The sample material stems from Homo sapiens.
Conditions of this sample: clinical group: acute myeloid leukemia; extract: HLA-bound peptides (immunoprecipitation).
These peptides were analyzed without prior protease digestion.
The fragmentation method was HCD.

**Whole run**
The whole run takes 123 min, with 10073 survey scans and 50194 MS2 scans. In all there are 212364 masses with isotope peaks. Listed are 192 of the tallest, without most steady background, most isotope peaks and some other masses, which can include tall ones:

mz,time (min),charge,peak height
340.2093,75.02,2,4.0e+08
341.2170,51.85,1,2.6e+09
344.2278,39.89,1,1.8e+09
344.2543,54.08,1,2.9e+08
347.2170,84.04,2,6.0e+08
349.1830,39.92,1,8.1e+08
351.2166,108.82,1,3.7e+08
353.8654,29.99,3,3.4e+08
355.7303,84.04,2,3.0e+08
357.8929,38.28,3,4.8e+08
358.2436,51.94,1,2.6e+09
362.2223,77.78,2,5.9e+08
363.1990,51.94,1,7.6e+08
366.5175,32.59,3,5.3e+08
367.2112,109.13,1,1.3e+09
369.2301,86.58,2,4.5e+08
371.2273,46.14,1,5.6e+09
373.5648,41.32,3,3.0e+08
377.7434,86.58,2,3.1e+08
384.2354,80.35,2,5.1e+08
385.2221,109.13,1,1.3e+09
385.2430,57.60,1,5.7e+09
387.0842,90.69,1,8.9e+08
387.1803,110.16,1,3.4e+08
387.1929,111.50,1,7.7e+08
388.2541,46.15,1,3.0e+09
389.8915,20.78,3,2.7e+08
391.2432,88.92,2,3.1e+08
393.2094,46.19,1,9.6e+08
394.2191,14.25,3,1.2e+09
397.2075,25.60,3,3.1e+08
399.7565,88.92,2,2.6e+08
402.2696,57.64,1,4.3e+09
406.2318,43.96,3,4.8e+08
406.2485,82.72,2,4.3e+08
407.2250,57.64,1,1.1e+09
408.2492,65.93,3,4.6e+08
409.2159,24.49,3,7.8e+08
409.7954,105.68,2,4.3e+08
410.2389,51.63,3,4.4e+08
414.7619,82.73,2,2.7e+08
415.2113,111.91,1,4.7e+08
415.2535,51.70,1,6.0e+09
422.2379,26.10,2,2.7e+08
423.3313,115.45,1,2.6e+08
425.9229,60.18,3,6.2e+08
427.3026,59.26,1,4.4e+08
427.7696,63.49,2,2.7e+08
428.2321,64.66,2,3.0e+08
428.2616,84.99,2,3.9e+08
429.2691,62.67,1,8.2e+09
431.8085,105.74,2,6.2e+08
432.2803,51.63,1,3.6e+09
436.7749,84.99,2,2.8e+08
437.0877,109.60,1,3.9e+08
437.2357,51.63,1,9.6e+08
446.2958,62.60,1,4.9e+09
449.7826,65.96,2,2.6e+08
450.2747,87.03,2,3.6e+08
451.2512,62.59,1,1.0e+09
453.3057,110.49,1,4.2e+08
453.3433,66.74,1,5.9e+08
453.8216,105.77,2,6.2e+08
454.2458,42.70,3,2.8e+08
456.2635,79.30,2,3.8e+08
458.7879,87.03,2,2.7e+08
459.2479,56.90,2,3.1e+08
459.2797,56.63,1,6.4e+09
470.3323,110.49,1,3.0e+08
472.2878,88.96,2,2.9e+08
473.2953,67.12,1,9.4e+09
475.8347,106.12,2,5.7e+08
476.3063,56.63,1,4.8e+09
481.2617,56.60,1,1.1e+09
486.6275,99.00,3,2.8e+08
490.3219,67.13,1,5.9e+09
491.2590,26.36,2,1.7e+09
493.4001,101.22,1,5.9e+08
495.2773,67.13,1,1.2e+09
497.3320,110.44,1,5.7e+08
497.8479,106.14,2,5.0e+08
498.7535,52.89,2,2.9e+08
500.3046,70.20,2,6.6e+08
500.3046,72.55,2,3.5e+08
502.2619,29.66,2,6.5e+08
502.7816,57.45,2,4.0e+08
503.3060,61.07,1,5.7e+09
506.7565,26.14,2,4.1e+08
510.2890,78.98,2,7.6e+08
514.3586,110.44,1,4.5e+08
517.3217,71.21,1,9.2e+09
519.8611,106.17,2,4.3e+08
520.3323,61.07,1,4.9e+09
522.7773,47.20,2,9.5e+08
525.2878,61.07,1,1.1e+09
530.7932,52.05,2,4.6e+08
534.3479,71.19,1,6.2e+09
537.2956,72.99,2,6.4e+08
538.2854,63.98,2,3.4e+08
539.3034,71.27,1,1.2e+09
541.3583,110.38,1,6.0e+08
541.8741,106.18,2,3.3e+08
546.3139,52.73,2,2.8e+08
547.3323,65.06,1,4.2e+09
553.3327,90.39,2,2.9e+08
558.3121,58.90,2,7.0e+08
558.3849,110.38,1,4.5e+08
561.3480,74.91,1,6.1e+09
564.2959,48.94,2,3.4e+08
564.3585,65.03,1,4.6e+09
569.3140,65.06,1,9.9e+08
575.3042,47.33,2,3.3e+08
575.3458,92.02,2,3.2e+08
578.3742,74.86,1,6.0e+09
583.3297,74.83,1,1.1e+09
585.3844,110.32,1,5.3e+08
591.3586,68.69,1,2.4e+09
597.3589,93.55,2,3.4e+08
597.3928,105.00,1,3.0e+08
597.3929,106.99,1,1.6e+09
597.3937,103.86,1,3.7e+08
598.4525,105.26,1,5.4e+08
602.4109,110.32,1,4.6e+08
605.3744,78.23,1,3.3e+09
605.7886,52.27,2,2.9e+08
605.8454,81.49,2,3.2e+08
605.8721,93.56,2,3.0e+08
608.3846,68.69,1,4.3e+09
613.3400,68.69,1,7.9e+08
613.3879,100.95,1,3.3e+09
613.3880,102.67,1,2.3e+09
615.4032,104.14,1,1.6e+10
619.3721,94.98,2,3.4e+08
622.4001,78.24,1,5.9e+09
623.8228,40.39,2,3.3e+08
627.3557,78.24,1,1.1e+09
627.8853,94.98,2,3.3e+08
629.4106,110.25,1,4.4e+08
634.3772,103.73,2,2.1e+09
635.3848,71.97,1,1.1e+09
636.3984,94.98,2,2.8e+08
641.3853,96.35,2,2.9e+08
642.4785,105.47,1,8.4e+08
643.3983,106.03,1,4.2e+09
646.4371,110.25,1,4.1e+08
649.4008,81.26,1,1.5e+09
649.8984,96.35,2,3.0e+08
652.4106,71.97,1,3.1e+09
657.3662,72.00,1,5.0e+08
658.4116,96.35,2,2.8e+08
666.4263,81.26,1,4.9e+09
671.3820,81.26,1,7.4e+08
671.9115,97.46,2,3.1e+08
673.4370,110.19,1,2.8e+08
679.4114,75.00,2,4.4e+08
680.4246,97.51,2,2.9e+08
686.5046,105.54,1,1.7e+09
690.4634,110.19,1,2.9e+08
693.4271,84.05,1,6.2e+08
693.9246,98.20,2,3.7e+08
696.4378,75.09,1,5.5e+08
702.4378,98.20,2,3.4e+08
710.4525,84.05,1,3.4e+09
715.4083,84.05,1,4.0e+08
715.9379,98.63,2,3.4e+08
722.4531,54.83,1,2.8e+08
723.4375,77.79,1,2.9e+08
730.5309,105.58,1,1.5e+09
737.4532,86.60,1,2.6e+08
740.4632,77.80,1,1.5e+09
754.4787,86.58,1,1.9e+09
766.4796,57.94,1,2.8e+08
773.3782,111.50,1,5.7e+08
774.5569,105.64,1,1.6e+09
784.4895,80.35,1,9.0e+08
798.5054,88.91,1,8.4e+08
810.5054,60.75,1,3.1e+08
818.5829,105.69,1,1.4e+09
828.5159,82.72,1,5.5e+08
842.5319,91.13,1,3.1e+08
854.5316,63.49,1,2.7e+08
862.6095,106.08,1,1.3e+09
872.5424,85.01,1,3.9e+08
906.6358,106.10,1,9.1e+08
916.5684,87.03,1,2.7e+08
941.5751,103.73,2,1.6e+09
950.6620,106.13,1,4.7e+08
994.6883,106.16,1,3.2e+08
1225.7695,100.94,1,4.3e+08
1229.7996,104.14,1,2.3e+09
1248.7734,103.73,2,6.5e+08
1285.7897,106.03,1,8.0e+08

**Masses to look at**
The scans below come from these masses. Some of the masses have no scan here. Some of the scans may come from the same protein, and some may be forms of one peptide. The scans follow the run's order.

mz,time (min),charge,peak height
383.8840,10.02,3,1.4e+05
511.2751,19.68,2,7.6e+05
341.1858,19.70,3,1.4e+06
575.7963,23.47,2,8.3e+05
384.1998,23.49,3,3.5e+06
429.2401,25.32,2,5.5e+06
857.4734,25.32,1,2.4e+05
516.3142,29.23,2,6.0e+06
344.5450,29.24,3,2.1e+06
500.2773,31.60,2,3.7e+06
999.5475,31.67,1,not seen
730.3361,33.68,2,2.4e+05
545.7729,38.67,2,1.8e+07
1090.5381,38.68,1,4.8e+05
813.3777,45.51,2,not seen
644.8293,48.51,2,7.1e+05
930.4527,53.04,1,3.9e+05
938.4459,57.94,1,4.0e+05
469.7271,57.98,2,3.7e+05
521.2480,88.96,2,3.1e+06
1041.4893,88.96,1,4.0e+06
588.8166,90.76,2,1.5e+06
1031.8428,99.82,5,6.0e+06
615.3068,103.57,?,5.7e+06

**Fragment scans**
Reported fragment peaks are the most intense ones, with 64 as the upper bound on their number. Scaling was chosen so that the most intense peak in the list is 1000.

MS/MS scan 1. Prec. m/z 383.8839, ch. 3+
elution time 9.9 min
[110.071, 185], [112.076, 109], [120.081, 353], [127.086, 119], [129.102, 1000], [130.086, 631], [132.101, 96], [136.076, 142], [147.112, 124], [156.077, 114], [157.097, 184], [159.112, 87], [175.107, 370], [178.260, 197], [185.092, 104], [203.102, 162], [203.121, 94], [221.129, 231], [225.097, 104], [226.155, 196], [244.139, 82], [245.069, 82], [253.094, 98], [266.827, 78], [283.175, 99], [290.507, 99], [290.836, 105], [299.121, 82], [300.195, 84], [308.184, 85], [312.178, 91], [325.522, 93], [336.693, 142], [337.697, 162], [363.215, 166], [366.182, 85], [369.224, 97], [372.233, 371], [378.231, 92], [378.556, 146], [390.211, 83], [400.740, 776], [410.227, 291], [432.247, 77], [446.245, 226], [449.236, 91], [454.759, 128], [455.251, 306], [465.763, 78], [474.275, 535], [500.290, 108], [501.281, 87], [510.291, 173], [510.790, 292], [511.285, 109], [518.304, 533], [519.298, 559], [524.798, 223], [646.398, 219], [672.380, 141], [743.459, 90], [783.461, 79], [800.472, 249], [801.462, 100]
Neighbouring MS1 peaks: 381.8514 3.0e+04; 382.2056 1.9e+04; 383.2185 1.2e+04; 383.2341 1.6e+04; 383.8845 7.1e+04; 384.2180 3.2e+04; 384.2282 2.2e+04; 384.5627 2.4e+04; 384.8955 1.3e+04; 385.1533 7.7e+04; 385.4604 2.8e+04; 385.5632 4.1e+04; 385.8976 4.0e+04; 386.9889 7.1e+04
Identified fragments: 120.081 imm(F); 129.102 y1-H2O; 130.086 y1-NH3; 147.112 y1; 175.107 a2; 185.092 b2-H2O; 203.102 b2; 226.155 int. PK; 283.175 int. GPK; 372.233 y6++; 400.740 y7++; 465.763 y8-NH3++; 474.275 y8++; 500.290 y4-H2O; 501.281 y4-NH3; 518.304 y4; 524.798 y9++; 646.398 y5; 743.459 y6; 800.472 y7
What it could be:
1. TTFGPKSQRK [confident, 99%]
Source protein: Nucleolar GTP-binding protein 2 (GNL2, Q13823)

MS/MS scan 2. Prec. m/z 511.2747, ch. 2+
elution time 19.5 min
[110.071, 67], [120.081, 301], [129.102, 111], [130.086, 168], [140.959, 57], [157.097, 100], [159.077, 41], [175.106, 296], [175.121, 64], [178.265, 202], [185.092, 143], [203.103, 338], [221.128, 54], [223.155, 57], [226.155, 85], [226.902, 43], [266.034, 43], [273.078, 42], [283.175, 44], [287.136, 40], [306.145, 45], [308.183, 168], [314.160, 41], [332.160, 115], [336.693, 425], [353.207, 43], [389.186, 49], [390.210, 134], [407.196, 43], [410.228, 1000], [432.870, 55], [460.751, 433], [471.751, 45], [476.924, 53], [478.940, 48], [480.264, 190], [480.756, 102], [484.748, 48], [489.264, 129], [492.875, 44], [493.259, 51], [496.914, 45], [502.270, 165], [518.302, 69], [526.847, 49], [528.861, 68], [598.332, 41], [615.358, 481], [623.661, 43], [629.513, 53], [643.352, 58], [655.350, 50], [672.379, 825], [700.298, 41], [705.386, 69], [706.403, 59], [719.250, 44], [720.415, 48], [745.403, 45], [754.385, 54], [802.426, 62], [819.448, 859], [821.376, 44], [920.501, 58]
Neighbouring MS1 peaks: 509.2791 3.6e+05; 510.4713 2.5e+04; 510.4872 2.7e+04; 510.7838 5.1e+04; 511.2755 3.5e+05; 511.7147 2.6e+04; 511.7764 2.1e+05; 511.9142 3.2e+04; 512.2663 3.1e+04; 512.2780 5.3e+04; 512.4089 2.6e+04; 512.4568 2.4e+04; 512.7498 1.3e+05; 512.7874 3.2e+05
Relative to scan 1, the neutral mass is about 128.10 Da lighter. Shared peaks include that scan's b2. Moved by the same mass, divided by the ion's charge: scan 1's y4 to 390.210 (y3 here), y5 to 518.302 (y4 here), y6 to 615.358 (y5 here), y6++ to 308.183 (y5++ here), y7 to 672.379 (y6 here).
Identified fragments: 120.081 imm(F); 175.106 a2; 175.121 y1; 185.092 b2-H2O; 203.103 b2; 226.155 int. PK; 283.175 int. GPK; 306.145 int. TFG; 308.183 y5++; 332.160 b3-H2O; 336.693 y6++; 389.186 b4-H2O; 390.210 y3; 407.196 b4; 410.228 y7++; 460.751 y8++; 502.270 precursor-H2O++; 518.302 y4; 598.332 y5-NH3; 615.358 y5; 655.350 y6-NH3; 672.379 y6; 802.426 y7-NH3; 819.448 y7; 920.501 y8
What it could be:
1. TTFGPKSQR [confident, 99%]
Source protein: Nucleolar GTP-binding protein 2 (GNL2, Q13823)

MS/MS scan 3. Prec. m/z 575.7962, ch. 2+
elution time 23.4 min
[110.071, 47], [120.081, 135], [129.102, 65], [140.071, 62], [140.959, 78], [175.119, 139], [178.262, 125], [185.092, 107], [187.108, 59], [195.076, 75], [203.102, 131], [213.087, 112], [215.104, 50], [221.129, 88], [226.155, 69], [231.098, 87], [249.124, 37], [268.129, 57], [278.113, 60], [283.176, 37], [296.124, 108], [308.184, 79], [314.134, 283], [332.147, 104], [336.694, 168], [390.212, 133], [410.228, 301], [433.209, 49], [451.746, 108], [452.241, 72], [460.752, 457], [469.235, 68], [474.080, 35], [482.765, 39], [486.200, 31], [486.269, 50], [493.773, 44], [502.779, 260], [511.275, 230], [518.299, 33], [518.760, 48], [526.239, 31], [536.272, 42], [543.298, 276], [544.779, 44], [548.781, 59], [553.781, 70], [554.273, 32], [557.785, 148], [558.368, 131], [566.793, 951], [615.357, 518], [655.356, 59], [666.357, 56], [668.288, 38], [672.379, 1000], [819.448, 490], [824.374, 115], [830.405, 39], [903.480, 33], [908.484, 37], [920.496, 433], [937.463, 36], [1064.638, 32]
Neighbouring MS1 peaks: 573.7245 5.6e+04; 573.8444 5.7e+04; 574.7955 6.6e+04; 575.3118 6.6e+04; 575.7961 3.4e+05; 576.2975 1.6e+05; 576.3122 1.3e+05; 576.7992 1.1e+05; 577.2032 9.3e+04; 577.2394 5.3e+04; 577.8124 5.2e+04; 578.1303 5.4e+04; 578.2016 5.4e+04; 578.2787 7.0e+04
Relative to scan 2, the neutral mass is about 129.04 Da heavier. Recurring here: scan 2's y5, y5++, y6, y6++, y7, y7++, y8 and y8++. Moved by the same mass: that scan's b2 to 332.147 (b3 here).
Identified fragments: 120.081 imm(F); 175.119 y1; 203.102 a2; 213.087 b2-H2O; 221.129 int. TF-CO; 226.155 int. PK; 231.098 b2; 249.124 int. TF; 283.176 int. GPK; 308.184 y5++; 314.134 b3-H2O; 332.147 b3; 336.694 y6++; 390.212 y3; 410.228 y7++; 451.746 y8-H2O++; 452.241 y8-NH3++; 460.752 y8++; 511.275 y9++; 566.793 precursor-H2O++; 615.357 y5; 655.356 y6-NH3; 672.379 y6; 819.448 y7; 830.405 b8-H2O; 920.496 y8
What it could be:
1. ETTFGPKSQR [confident, 99%]
Source protein: Nucleolar GTP-binding protein 2 (GNL2, Q13823)

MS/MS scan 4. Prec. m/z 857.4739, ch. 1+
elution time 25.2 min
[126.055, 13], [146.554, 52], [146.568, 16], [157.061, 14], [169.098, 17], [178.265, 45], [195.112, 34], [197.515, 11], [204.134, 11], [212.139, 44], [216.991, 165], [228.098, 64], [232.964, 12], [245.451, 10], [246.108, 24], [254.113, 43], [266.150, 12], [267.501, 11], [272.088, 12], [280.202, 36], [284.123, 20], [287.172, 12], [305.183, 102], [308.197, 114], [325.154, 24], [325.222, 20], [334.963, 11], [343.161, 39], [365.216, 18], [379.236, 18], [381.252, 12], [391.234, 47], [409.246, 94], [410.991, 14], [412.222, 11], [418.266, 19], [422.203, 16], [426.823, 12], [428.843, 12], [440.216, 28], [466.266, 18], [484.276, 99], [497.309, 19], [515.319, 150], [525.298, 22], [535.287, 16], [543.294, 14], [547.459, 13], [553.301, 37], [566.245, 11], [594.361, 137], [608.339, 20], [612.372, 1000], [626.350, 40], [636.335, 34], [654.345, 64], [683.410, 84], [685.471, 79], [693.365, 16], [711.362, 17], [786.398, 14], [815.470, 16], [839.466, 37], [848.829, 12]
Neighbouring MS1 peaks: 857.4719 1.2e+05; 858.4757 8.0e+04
Identified fragments: 169.098 int. AP; 195.112 int. PP; 204.134 y2; 246.108 b3; 266.150 int. APP; 287.172 y3-H2O; 305.183 y3; 308.197 int. PPL; 325.154 b4-H2O; 343.161 b4; 379.236 int. APPL; 409.246 int. PPLT; 412.222 a5; 418.266 y4; 422.203 b5-H2O; 440.216 b5; 466.266 int. PPLTG; 497.309 y5-H2O; 515.319 y5; 535.287 b6-H2O; 553.301 b6; 594.361 y6-H2O; 612.372 y6; 626.350 a7; 636.335 b7-H2O; 654.345 b7; 683.410 y7; 693.365 b8-H2O; 711.362 b8; 839.466 precursor-H2O
What it could be:
1. SSAPPLTGK [confident, 99%]
Source protein: POZ-, AT hook-, and zinc finger-containing protein 1 (PATZ1, Q9HBE1)

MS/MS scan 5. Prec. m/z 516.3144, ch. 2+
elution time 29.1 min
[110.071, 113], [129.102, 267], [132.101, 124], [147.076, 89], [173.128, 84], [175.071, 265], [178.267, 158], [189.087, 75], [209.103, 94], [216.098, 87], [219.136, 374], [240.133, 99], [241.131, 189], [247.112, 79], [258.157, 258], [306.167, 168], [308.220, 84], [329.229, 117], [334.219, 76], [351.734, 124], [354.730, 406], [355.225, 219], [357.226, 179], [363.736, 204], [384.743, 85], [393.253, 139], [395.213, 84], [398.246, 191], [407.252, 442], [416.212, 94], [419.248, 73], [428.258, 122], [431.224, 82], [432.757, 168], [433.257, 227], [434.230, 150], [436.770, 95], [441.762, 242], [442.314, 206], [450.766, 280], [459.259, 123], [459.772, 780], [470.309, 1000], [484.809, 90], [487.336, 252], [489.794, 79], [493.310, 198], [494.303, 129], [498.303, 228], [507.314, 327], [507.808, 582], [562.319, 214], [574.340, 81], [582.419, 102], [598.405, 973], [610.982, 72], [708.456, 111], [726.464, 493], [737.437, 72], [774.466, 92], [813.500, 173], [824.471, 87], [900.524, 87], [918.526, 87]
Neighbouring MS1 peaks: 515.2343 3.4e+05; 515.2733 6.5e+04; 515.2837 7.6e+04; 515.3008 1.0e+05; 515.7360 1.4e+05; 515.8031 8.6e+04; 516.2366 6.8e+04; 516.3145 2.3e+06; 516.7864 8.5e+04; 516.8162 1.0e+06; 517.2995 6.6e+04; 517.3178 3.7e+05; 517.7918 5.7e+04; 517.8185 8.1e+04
Identified fragments: 132.101 y1; 147.076 int. SS-CO; 175.071 int. SS; 216.098 int. QS; 219.136 y2; 241.131 b2-NH3; 258.157 b2; 306.167 y3; 329.229 a3; 354.730 b6-H2O++; 355.225 b6-NH3++; 357.226 b3; 363.736 b6++; 398.246 b7-H2O++; 407.252 b7++; 416.212 y4-H2O; 431.224 int. KQSS; 434.230 y4; 441.762 b8-H2O++; 442.314 a4; 450.766 b8++; 470.309 b4; 507.314 precursor-H2O++; 507.808 precursor-NH3++; 562.319 y5; 598.405 b5; 708.456 b6-H2O; 726.464 b6; 774.466 y7; 813.500 b7; 900.524 b8
What it could be:
1. TRVIKQSSL [confident, 99%]
Source protein: Nucleolar GTP-binding protein 2 (GNL2, Q13823)

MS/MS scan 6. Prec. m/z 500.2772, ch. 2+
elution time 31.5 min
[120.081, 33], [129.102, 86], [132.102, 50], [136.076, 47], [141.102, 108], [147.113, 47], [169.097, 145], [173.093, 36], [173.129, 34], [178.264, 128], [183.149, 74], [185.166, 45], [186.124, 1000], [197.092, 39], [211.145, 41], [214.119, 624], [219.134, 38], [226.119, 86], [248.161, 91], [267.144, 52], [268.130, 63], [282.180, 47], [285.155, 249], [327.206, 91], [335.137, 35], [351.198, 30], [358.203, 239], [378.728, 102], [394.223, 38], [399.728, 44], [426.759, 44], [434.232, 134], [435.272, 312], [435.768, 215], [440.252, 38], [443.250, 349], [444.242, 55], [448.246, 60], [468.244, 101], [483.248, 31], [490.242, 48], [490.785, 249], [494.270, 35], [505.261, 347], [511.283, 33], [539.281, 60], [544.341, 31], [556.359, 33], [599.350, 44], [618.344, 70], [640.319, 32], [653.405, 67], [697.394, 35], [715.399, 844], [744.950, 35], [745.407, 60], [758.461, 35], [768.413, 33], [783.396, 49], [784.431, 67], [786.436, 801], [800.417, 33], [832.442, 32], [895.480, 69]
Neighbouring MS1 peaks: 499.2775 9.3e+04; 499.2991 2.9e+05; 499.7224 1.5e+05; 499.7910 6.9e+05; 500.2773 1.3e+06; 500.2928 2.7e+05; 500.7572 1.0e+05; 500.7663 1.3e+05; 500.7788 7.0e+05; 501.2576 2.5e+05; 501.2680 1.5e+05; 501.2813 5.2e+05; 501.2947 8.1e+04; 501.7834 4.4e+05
Identified fragments: 129.102 y1-H2O; 141.102 int. AP-CO; 147.113 y1; 169.097 int. AP; 183.149 int. PI-CO; 186.124 a2; 197.092 b2-NH3; 211.145 int. PI; 214.119 b2; 248.161 y2; 267.144 b3-H2O; 268.130 b3-NH3; 282.180 int. API; 285.155 b3; 358.203 y7++; 468.244 int. PIAGE; 505.261 y5; 618.344 y6; 697.394 y7-H2O; 715.399 y7; 786.436 y8
What it could be:
1. NVAPIAGETK [confident, 99%]
Source protein: Nucleolar GTP-binding protein 2 (GNL2, Q13823)

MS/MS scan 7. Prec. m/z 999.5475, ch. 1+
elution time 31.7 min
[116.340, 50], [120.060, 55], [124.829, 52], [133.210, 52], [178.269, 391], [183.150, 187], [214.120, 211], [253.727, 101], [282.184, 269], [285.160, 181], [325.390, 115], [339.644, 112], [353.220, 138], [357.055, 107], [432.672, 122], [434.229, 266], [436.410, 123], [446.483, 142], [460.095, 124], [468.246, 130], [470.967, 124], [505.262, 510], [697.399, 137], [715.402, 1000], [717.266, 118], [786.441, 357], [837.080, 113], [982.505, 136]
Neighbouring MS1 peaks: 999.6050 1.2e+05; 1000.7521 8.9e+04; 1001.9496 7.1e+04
Same neutral mass as scan 6, at another charge and at about the same time. Shared peaks include that scan's b2, b3, y5, y7 and y8.
Identified fragments: 214.120 b2; 282.184 int. API; 285.160 b3; 353.220 int. APIA; 434.229 y4; 468.246 int. PIAGE; 505.262 y5; 697.399 y7-H2O; 715.402 y7; 786.441 y8
What it could be:
1. NVAPIAGETK [probable, 90%]
Source protein: Nucleolar GTP-binding protein 2 (GNL2, Q13823)

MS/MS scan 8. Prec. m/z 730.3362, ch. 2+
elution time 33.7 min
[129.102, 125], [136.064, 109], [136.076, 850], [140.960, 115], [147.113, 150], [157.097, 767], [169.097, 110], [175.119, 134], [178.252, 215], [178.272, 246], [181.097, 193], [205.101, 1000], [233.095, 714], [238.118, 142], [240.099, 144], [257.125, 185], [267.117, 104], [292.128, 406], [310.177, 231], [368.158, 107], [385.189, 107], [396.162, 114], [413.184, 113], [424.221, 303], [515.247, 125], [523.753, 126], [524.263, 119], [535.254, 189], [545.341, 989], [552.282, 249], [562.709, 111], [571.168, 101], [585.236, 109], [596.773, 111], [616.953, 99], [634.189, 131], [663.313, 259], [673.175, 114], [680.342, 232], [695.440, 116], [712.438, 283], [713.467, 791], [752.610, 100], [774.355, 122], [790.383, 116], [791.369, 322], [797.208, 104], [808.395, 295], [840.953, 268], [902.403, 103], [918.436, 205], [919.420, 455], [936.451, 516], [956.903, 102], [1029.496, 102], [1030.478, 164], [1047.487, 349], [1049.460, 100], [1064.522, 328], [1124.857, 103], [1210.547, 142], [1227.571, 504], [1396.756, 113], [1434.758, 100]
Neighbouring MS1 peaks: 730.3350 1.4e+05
Identified fragments: 129.102 y1-H2O; 136.076 imm(Y); 147.113 y1; 205.101 a2; 233.095 b2; 257.125 int. QQ; 292.128 int. YQ; 310.177 y2; 368.158 a3; 396.162 b3; 424.221 y3; 535.254 y4-NH3; 552.282 y4; 663.313 y5-NH3; 680.342 y5; 791.369 y6-NH3; 808.395 y6; 919.420 y7-NH3; 936.451 y7; 1047.487 y8-NH3; 1064.522 y8; 1210.547 y9-NH3; 1227.571 y9
What it could be:
1. TMYQQQQQNYK [confident, 99%]
Source protein: AT-rich interactive domain-containing protein 1A (ARID1A, O14497)

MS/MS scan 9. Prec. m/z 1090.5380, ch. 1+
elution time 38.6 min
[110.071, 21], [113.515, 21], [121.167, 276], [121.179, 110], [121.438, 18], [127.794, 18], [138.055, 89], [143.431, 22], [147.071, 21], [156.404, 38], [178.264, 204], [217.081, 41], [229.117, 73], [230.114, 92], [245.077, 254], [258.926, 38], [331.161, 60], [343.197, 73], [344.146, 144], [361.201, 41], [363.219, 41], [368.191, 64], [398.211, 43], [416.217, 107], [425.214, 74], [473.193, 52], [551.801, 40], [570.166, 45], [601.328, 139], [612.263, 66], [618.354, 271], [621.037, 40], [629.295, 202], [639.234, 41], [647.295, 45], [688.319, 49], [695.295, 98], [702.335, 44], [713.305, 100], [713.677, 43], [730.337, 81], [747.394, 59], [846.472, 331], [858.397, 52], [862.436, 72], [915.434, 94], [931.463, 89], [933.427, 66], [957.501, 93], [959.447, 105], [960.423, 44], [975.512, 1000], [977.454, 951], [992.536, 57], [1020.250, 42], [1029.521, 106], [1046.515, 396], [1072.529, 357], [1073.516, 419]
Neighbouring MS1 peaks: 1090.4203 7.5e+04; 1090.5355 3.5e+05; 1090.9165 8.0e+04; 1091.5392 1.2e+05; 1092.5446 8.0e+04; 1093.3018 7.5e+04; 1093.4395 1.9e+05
Identified fragments: 217.081 a2; 229.117 int. EV; 230.114 int. TQ; 245.077 b2; 331.161 int. TQT; 343.197 y3-H2O; 344.146 b3; 473.193 b4; 601.328 y5-NH3; 612.263 b5-NH3; 618.354 y5; 629.295 b5; 713.305 b6-NH3; 730.337 b6; 747.394 y6; 846.472 y7; 858.397 b7; 957.501 y8-H2O; 959.447 b8; 975.512 y8; 1072.529 precursor-H2O; 1073.516 precursor-NH3
What it could be:
1. DEVERTQTL [confident, 99%]
Source protein: Kinesin-like protein KIF15 (KIF15, Q9NS87)

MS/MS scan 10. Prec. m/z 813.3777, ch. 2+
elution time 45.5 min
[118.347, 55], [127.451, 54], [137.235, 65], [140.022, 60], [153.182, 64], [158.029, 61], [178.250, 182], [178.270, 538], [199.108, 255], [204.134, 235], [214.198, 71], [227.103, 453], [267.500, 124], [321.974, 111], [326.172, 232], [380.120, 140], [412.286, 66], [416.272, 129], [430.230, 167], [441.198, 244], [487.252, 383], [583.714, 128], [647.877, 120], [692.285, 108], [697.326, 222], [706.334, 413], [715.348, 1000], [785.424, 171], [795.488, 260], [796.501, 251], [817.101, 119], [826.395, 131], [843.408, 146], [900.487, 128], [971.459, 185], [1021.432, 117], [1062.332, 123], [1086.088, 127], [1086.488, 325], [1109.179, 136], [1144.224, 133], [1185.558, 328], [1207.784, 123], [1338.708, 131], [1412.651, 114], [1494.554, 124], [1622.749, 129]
Identified fragments: 199.108 int. PE-CO; 204.134 y2; 227.103 int. PE; 326.172 int. PEV; 430.230 y4; 441.198 b4; 487.252 y5; 697.326 y7-H2O; 706.334 y13++; 715.348 y7; 843.408 y8; 971.459 y9; 1086.488 y10; 1185.558 y11
What it could be:
1. VDPEVDQQPMGPEGK [confident, 99%]
Source protein: POZ-, AT hook-, and zinc finger-containing protein 1 (PATZ1, Q9HBE1)

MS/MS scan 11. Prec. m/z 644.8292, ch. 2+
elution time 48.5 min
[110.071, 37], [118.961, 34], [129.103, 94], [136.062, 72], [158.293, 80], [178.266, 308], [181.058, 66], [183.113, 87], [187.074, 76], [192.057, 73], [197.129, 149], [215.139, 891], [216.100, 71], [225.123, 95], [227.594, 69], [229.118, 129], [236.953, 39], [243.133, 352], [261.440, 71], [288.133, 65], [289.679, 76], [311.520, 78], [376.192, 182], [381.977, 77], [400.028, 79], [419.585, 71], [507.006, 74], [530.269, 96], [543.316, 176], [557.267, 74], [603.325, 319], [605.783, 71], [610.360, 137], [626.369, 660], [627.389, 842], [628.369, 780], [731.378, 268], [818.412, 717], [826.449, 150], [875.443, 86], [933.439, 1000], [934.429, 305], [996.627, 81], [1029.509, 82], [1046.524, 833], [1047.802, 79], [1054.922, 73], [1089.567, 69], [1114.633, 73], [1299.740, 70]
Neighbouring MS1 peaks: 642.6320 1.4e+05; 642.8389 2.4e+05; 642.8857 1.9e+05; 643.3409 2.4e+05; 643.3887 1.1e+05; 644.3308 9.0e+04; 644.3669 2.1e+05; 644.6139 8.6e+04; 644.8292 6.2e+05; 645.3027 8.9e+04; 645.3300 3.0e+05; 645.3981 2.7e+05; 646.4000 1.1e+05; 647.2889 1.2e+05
Identified fragments: 215.139 a2; 216.100 int. SQ; 225.123 b2-H2O; 229.118 int. LD; 243.133 b2; 376.192 y3; 603.325 y5; 731.378 y6; 818.412 y7; 933.439 y8; 1046.524 y9
What it could be:
1. EILDSQNLNSR [confident, 99%]
Source protein: Eukaryotic translation initiation factor 4 gamma 3 (EIF4G3, O43432)

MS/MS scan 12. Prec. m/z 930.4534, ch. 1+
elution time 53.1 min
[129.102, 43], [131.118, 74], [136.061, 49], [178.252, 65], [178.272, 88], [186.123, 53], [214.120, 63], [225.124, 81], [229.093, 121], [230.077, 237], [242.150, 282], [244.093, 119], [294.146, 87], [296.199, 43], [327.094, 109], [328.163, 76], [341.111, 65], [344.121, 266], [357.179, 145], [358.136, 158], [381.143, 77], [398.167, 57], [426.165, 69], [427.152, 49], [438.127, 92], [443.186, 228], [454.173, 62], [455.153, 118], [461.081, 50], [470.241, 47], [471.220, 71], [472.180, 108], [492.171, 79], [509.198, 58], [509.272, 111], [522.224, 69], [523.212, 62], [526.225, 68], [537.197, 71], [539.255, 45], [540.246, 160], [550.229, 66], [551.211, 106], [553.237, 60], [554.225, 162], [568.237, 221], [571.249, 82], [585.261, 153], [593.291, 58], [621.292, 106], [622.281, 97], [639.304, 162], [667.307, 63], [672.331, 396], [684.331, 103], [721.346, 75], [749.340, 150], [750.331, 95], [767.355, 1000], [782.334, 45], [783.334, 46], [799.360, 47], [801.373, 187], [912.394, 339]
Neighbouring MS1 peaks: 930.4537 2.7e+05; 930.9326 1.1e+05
Identified fragments: 242.150 b2; 357.179 b3; 471.220 b4; 568.237 b5-NH3; 585.261 b5; 667.307 b6-NH3; 684.331 b6; 782.334 b7-NH3; 799.360 b7
What it could be:
1. IQDNNVDL [probable, 85%]
Source protein: AT-rich interactive domain-containing protein 1A (ARID1A, O14497) (or a close relative)

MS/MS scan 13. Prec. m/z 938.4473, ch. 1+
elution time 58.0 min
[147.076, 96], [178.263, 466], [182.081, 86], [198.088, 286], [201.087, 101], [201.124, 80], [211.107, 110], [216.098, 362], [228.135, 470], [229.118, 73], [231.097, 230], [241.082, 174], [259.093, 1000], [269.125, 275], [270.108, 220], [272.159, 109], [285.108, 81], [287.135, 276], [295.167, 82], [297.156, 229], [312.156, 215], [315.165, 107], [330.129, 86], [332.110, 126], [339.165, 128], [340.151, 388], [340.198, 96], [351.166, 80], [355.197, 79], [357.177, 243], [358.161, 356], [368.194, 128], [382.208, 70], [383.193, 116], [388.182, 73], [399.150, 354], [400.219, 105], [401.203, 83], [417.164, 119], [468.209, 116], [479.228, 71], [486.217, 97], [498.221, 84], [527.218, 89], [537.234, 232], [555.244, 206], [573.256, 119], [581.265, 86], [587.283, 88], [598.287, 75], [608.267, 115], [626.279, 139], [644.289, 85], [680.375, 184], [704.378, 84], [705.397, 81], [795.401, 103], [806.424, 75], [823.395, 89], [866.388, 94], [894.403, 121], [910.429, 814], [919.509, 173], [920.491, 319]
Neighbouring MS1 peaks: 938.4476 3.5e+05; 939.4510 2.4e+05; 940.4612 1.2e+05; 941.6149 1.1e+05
Identified fragments: 182.081 y1; 231.097 a2; 259.093 b2; 269.125 int. QSA-H2O; 272.159 int. SAL; 287.135 int. QSA; 295.167 y2; 297.156 int. VQS-H2O; 315.165 int. VQS; 339.165 int. EVQ-H2O; 357.177 int. EVQ; 358.161 b3; 400.219 int. QSAL; 468.209 b4-H2O; 486.217 b4; 555.244 b5-H2O; 573.256 b5; 626.279 b6-H2O; 644.289 b6; 680.375 y6
What it could be:
1. EEVQSALY [confident, 99%]
Source protein: Kinesin-like protein KIF15 (KIF15, Q9NS87)

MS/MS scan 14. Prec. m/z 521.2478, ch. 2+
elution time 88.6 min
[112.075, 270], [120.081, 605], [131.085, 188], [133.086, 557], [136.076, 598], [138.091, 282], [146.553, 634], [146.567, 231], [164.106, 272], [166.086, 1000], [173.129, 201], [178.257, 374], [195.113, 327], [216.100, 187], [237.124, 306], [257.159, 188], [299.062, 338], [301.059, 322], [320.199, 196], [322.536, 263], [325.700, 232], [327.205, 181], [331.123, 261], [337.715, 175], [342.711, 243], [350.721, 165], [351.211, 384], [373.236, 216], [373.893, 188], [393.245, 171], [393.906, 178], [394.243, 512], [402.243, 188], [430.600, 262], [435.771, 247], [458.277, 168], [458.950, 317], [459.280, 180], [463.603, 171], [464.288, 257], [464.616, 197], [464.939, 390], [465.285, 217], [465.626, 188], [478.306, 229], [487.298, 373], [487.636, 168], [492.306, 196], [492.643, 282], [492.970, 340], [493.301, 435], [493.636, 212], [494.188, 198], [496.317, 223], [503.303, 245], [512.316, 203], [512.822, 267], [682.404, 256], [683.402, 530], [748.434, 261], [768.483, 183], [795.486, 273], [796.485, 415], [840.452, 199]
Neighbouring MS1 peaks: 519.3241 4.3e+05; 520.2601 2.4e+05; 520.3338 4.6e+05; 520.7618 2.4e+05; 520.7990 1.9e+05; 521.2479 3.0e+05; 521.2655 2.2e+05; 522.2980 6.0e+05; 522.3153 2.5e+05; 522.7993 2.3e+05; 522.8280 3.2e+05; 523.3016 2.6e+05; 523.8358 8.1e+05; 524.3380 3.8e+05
Identified fragments: 120.081 imm(F); 136.076 imm(Y); 166.086 y1; 216.100 b2; 237.124 y2; 331.123 b3; 494.188 b4
What it could be:
1. SQDYPTLAF [probable, 95%]
Source protein: Nucleolar GTP-binding protein 2 (GNL2, Q13823)

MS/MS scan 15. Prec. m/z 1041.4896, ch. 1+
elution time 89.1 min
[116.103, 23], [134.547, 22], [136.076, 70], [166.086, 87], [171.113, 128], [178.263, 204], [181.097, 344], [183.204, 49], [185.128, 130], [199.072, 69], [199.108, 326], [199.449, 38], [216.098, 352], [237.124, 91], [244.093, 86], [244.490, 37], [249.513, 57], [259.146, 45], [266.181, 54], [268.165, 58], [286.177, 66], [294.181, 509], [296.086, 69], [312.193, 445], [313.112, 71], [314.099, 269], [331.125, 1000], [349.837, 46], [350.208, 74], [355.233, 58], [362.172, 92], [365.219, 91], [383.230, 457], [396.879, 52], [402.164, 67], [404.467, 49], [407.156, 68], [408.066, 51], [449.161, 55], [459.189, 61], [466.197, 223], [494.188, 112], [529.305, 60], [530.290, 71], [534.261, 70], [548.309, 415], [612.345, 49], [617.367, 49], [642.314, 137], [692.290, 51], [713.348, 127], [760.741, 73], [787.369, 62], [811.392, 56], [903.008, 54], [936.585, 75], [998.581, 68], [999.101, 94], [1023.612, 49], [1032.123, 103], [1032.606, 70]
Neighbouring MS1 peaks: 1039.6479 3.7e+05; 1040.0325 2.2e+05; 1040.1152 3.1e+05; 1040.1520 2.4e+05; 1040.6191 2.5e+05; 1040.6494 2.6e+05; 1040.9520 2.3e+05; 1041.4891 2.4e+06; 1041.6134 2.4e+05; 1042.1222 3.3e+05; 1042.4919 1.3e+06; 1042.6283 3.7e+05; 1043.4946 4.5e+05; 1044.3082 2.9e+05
Same neutral mass as scan 14, in a different charge state. Shared peaks include that scan's b2, b3, b4, y1 and y2.
Identified fragments: 136.076 imm(Y); 166.086 y1; 216.098 b2; 237.124 y2; 268.165 int. TLA-H2O; 286.177 int. TLA; 294.181 int. PTL-H2O; 312.193 int. PTL; 331.125 b3; 350.208 y3; 362.172 int. YPT; 383.230 int. PTLA; 407.156 int. QDY; 466.197 a4; 494.188 b4; 548.309 y5; 692.290 b6; 787.369 b7-H2O
What it could be:
1. SQDYPTLAF [confident, 99%]
Source protein: Nucleolar GTP-binding protein 2 (GNL2, Q13823)

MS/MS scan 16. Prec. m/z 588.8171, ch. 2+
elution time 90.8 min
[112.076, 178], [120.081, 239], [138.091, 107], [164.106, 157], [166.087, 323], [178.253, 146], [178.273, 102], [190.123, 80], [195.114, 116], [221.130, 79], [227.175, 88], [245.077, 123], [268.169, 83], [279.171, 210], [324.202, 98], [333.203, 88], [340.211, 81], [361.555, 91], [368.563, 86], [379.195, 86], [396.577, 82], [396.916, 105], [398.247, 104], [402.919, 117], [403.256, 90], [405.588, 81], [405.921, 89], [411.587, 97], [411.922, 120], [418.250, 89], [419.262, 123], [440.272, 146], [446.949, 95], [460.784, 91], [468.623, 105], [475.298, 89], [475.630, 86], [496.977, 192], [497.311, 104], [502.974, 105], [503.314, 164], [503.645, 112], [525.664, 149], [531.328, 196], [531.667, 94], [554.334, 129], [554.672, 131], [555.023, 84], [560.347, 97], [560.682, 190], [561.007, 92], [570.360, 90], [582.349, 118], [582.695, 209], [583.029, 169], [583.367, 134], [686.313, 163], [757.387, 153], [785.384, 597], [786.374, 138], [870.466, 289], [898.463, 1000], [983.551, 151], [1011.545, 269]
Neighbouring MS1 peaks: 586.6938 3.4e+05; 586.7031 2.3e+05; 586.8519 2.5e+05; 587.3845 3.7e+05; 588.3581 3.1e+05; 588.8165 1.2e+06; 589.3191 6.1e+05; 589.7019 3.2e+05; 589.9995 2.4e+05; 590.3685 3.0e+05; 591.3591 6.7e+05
Identified fragments: 120.081 imm(F); 166.087 y1; 245.077 b2; 279.171 y2; 686.313 b6; 757.387 a7; 785.384 b7; 870.466 a8; 898.463 b8; 983.551 a9; 1011.545 b9
What it could be:
1. DEVDRAVILF [confident, 99%]
Source protein: Inositol hexakisphosphate and diphosphoinositol-pentakisphosphate kinase 2 (PPIP5K2, O43314)

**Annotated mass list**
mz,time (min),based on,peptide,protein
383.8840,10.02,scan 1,TTFGPKSQRK,GNL2
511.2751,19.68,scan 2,TTFGPKSQR,GNL2
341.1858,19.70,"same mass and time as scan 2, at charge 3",TTFGPKSQR,GNL2
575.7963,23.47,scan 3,ETTFGPKSQR,GNL2
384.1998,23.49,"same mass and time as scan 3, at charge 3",ETTFGPKSQR,GNL2
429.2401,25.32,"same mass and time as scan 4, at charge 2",SSAPPLTGK,PATZ1
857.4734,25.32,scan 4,SSAPPLTGK,PATZ1
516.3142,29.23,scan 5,TRVIKQSSL,GNL2
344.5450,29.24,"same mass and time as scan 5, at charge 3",TRVIKQSSL,GNL2
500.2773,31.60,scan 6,NVAPIAGETK,GNL2
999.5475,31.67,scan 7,NVAPIAGETK,GNL2
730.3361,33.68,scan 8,TMYQQQQQNYK,ARID1A
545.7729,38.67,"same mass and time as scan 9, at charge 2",DEVERTQTL,KIF15
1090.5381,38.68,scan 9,DEVERTQTL,KIF15
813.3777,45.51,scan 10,VDPEVDQQPMGPEGK,PATZ1
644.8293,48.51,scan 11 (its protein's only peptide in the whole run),EILDSQNLNSR,EIF4G3 (rests on one peptide)
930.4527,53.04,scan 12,IQDNNVDL,ARID1A (or a close relative)
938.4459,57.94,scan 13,EEVQSALY,KIF15
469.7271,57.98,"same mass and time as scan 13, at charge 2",EEVQSALY,KIF15
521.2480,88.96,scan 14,SQDYPTLAF,GNL2
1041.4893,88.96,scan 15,SQDYPTLAF,GNL2
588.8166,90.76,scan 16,DEVDRAVILF,PPIP5K2
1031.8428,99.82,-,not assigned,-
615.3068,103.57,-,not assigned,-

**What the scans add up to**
- Scans 1, 2, 3, 5, 6, 7, 14 and 15: 6 peptides of Nucleolar GTP-binding protein 2 (GNL2, Q13823). These scans cover residues 84-92, 141-151, 273-281 and 337-346 of its 731 residues.
- Scans 4 and 10: 2 peptides of POZ-, AT hook-, and zinc finger-containing protein 1 (PATZ1, Q9HBE1). These scans cover residues 256-264 and 673-687 of its 687 residues.
- Scans 8 and 12: 2 peptides of AT-rich interactive domain-containing protein 1A (ARID1A, O14497). These scans cover residues 1360-1370 and 2127-2134 of its 2285 residues. 1 of the peptides could also come from a close relative.
- Scans 9 and 13: 2 peptides of Kinesin-like protein KIF15 (KIF15, Q9NS87). These scans cover residues 1271-1278 and 1289-1297 of its 1388 residues.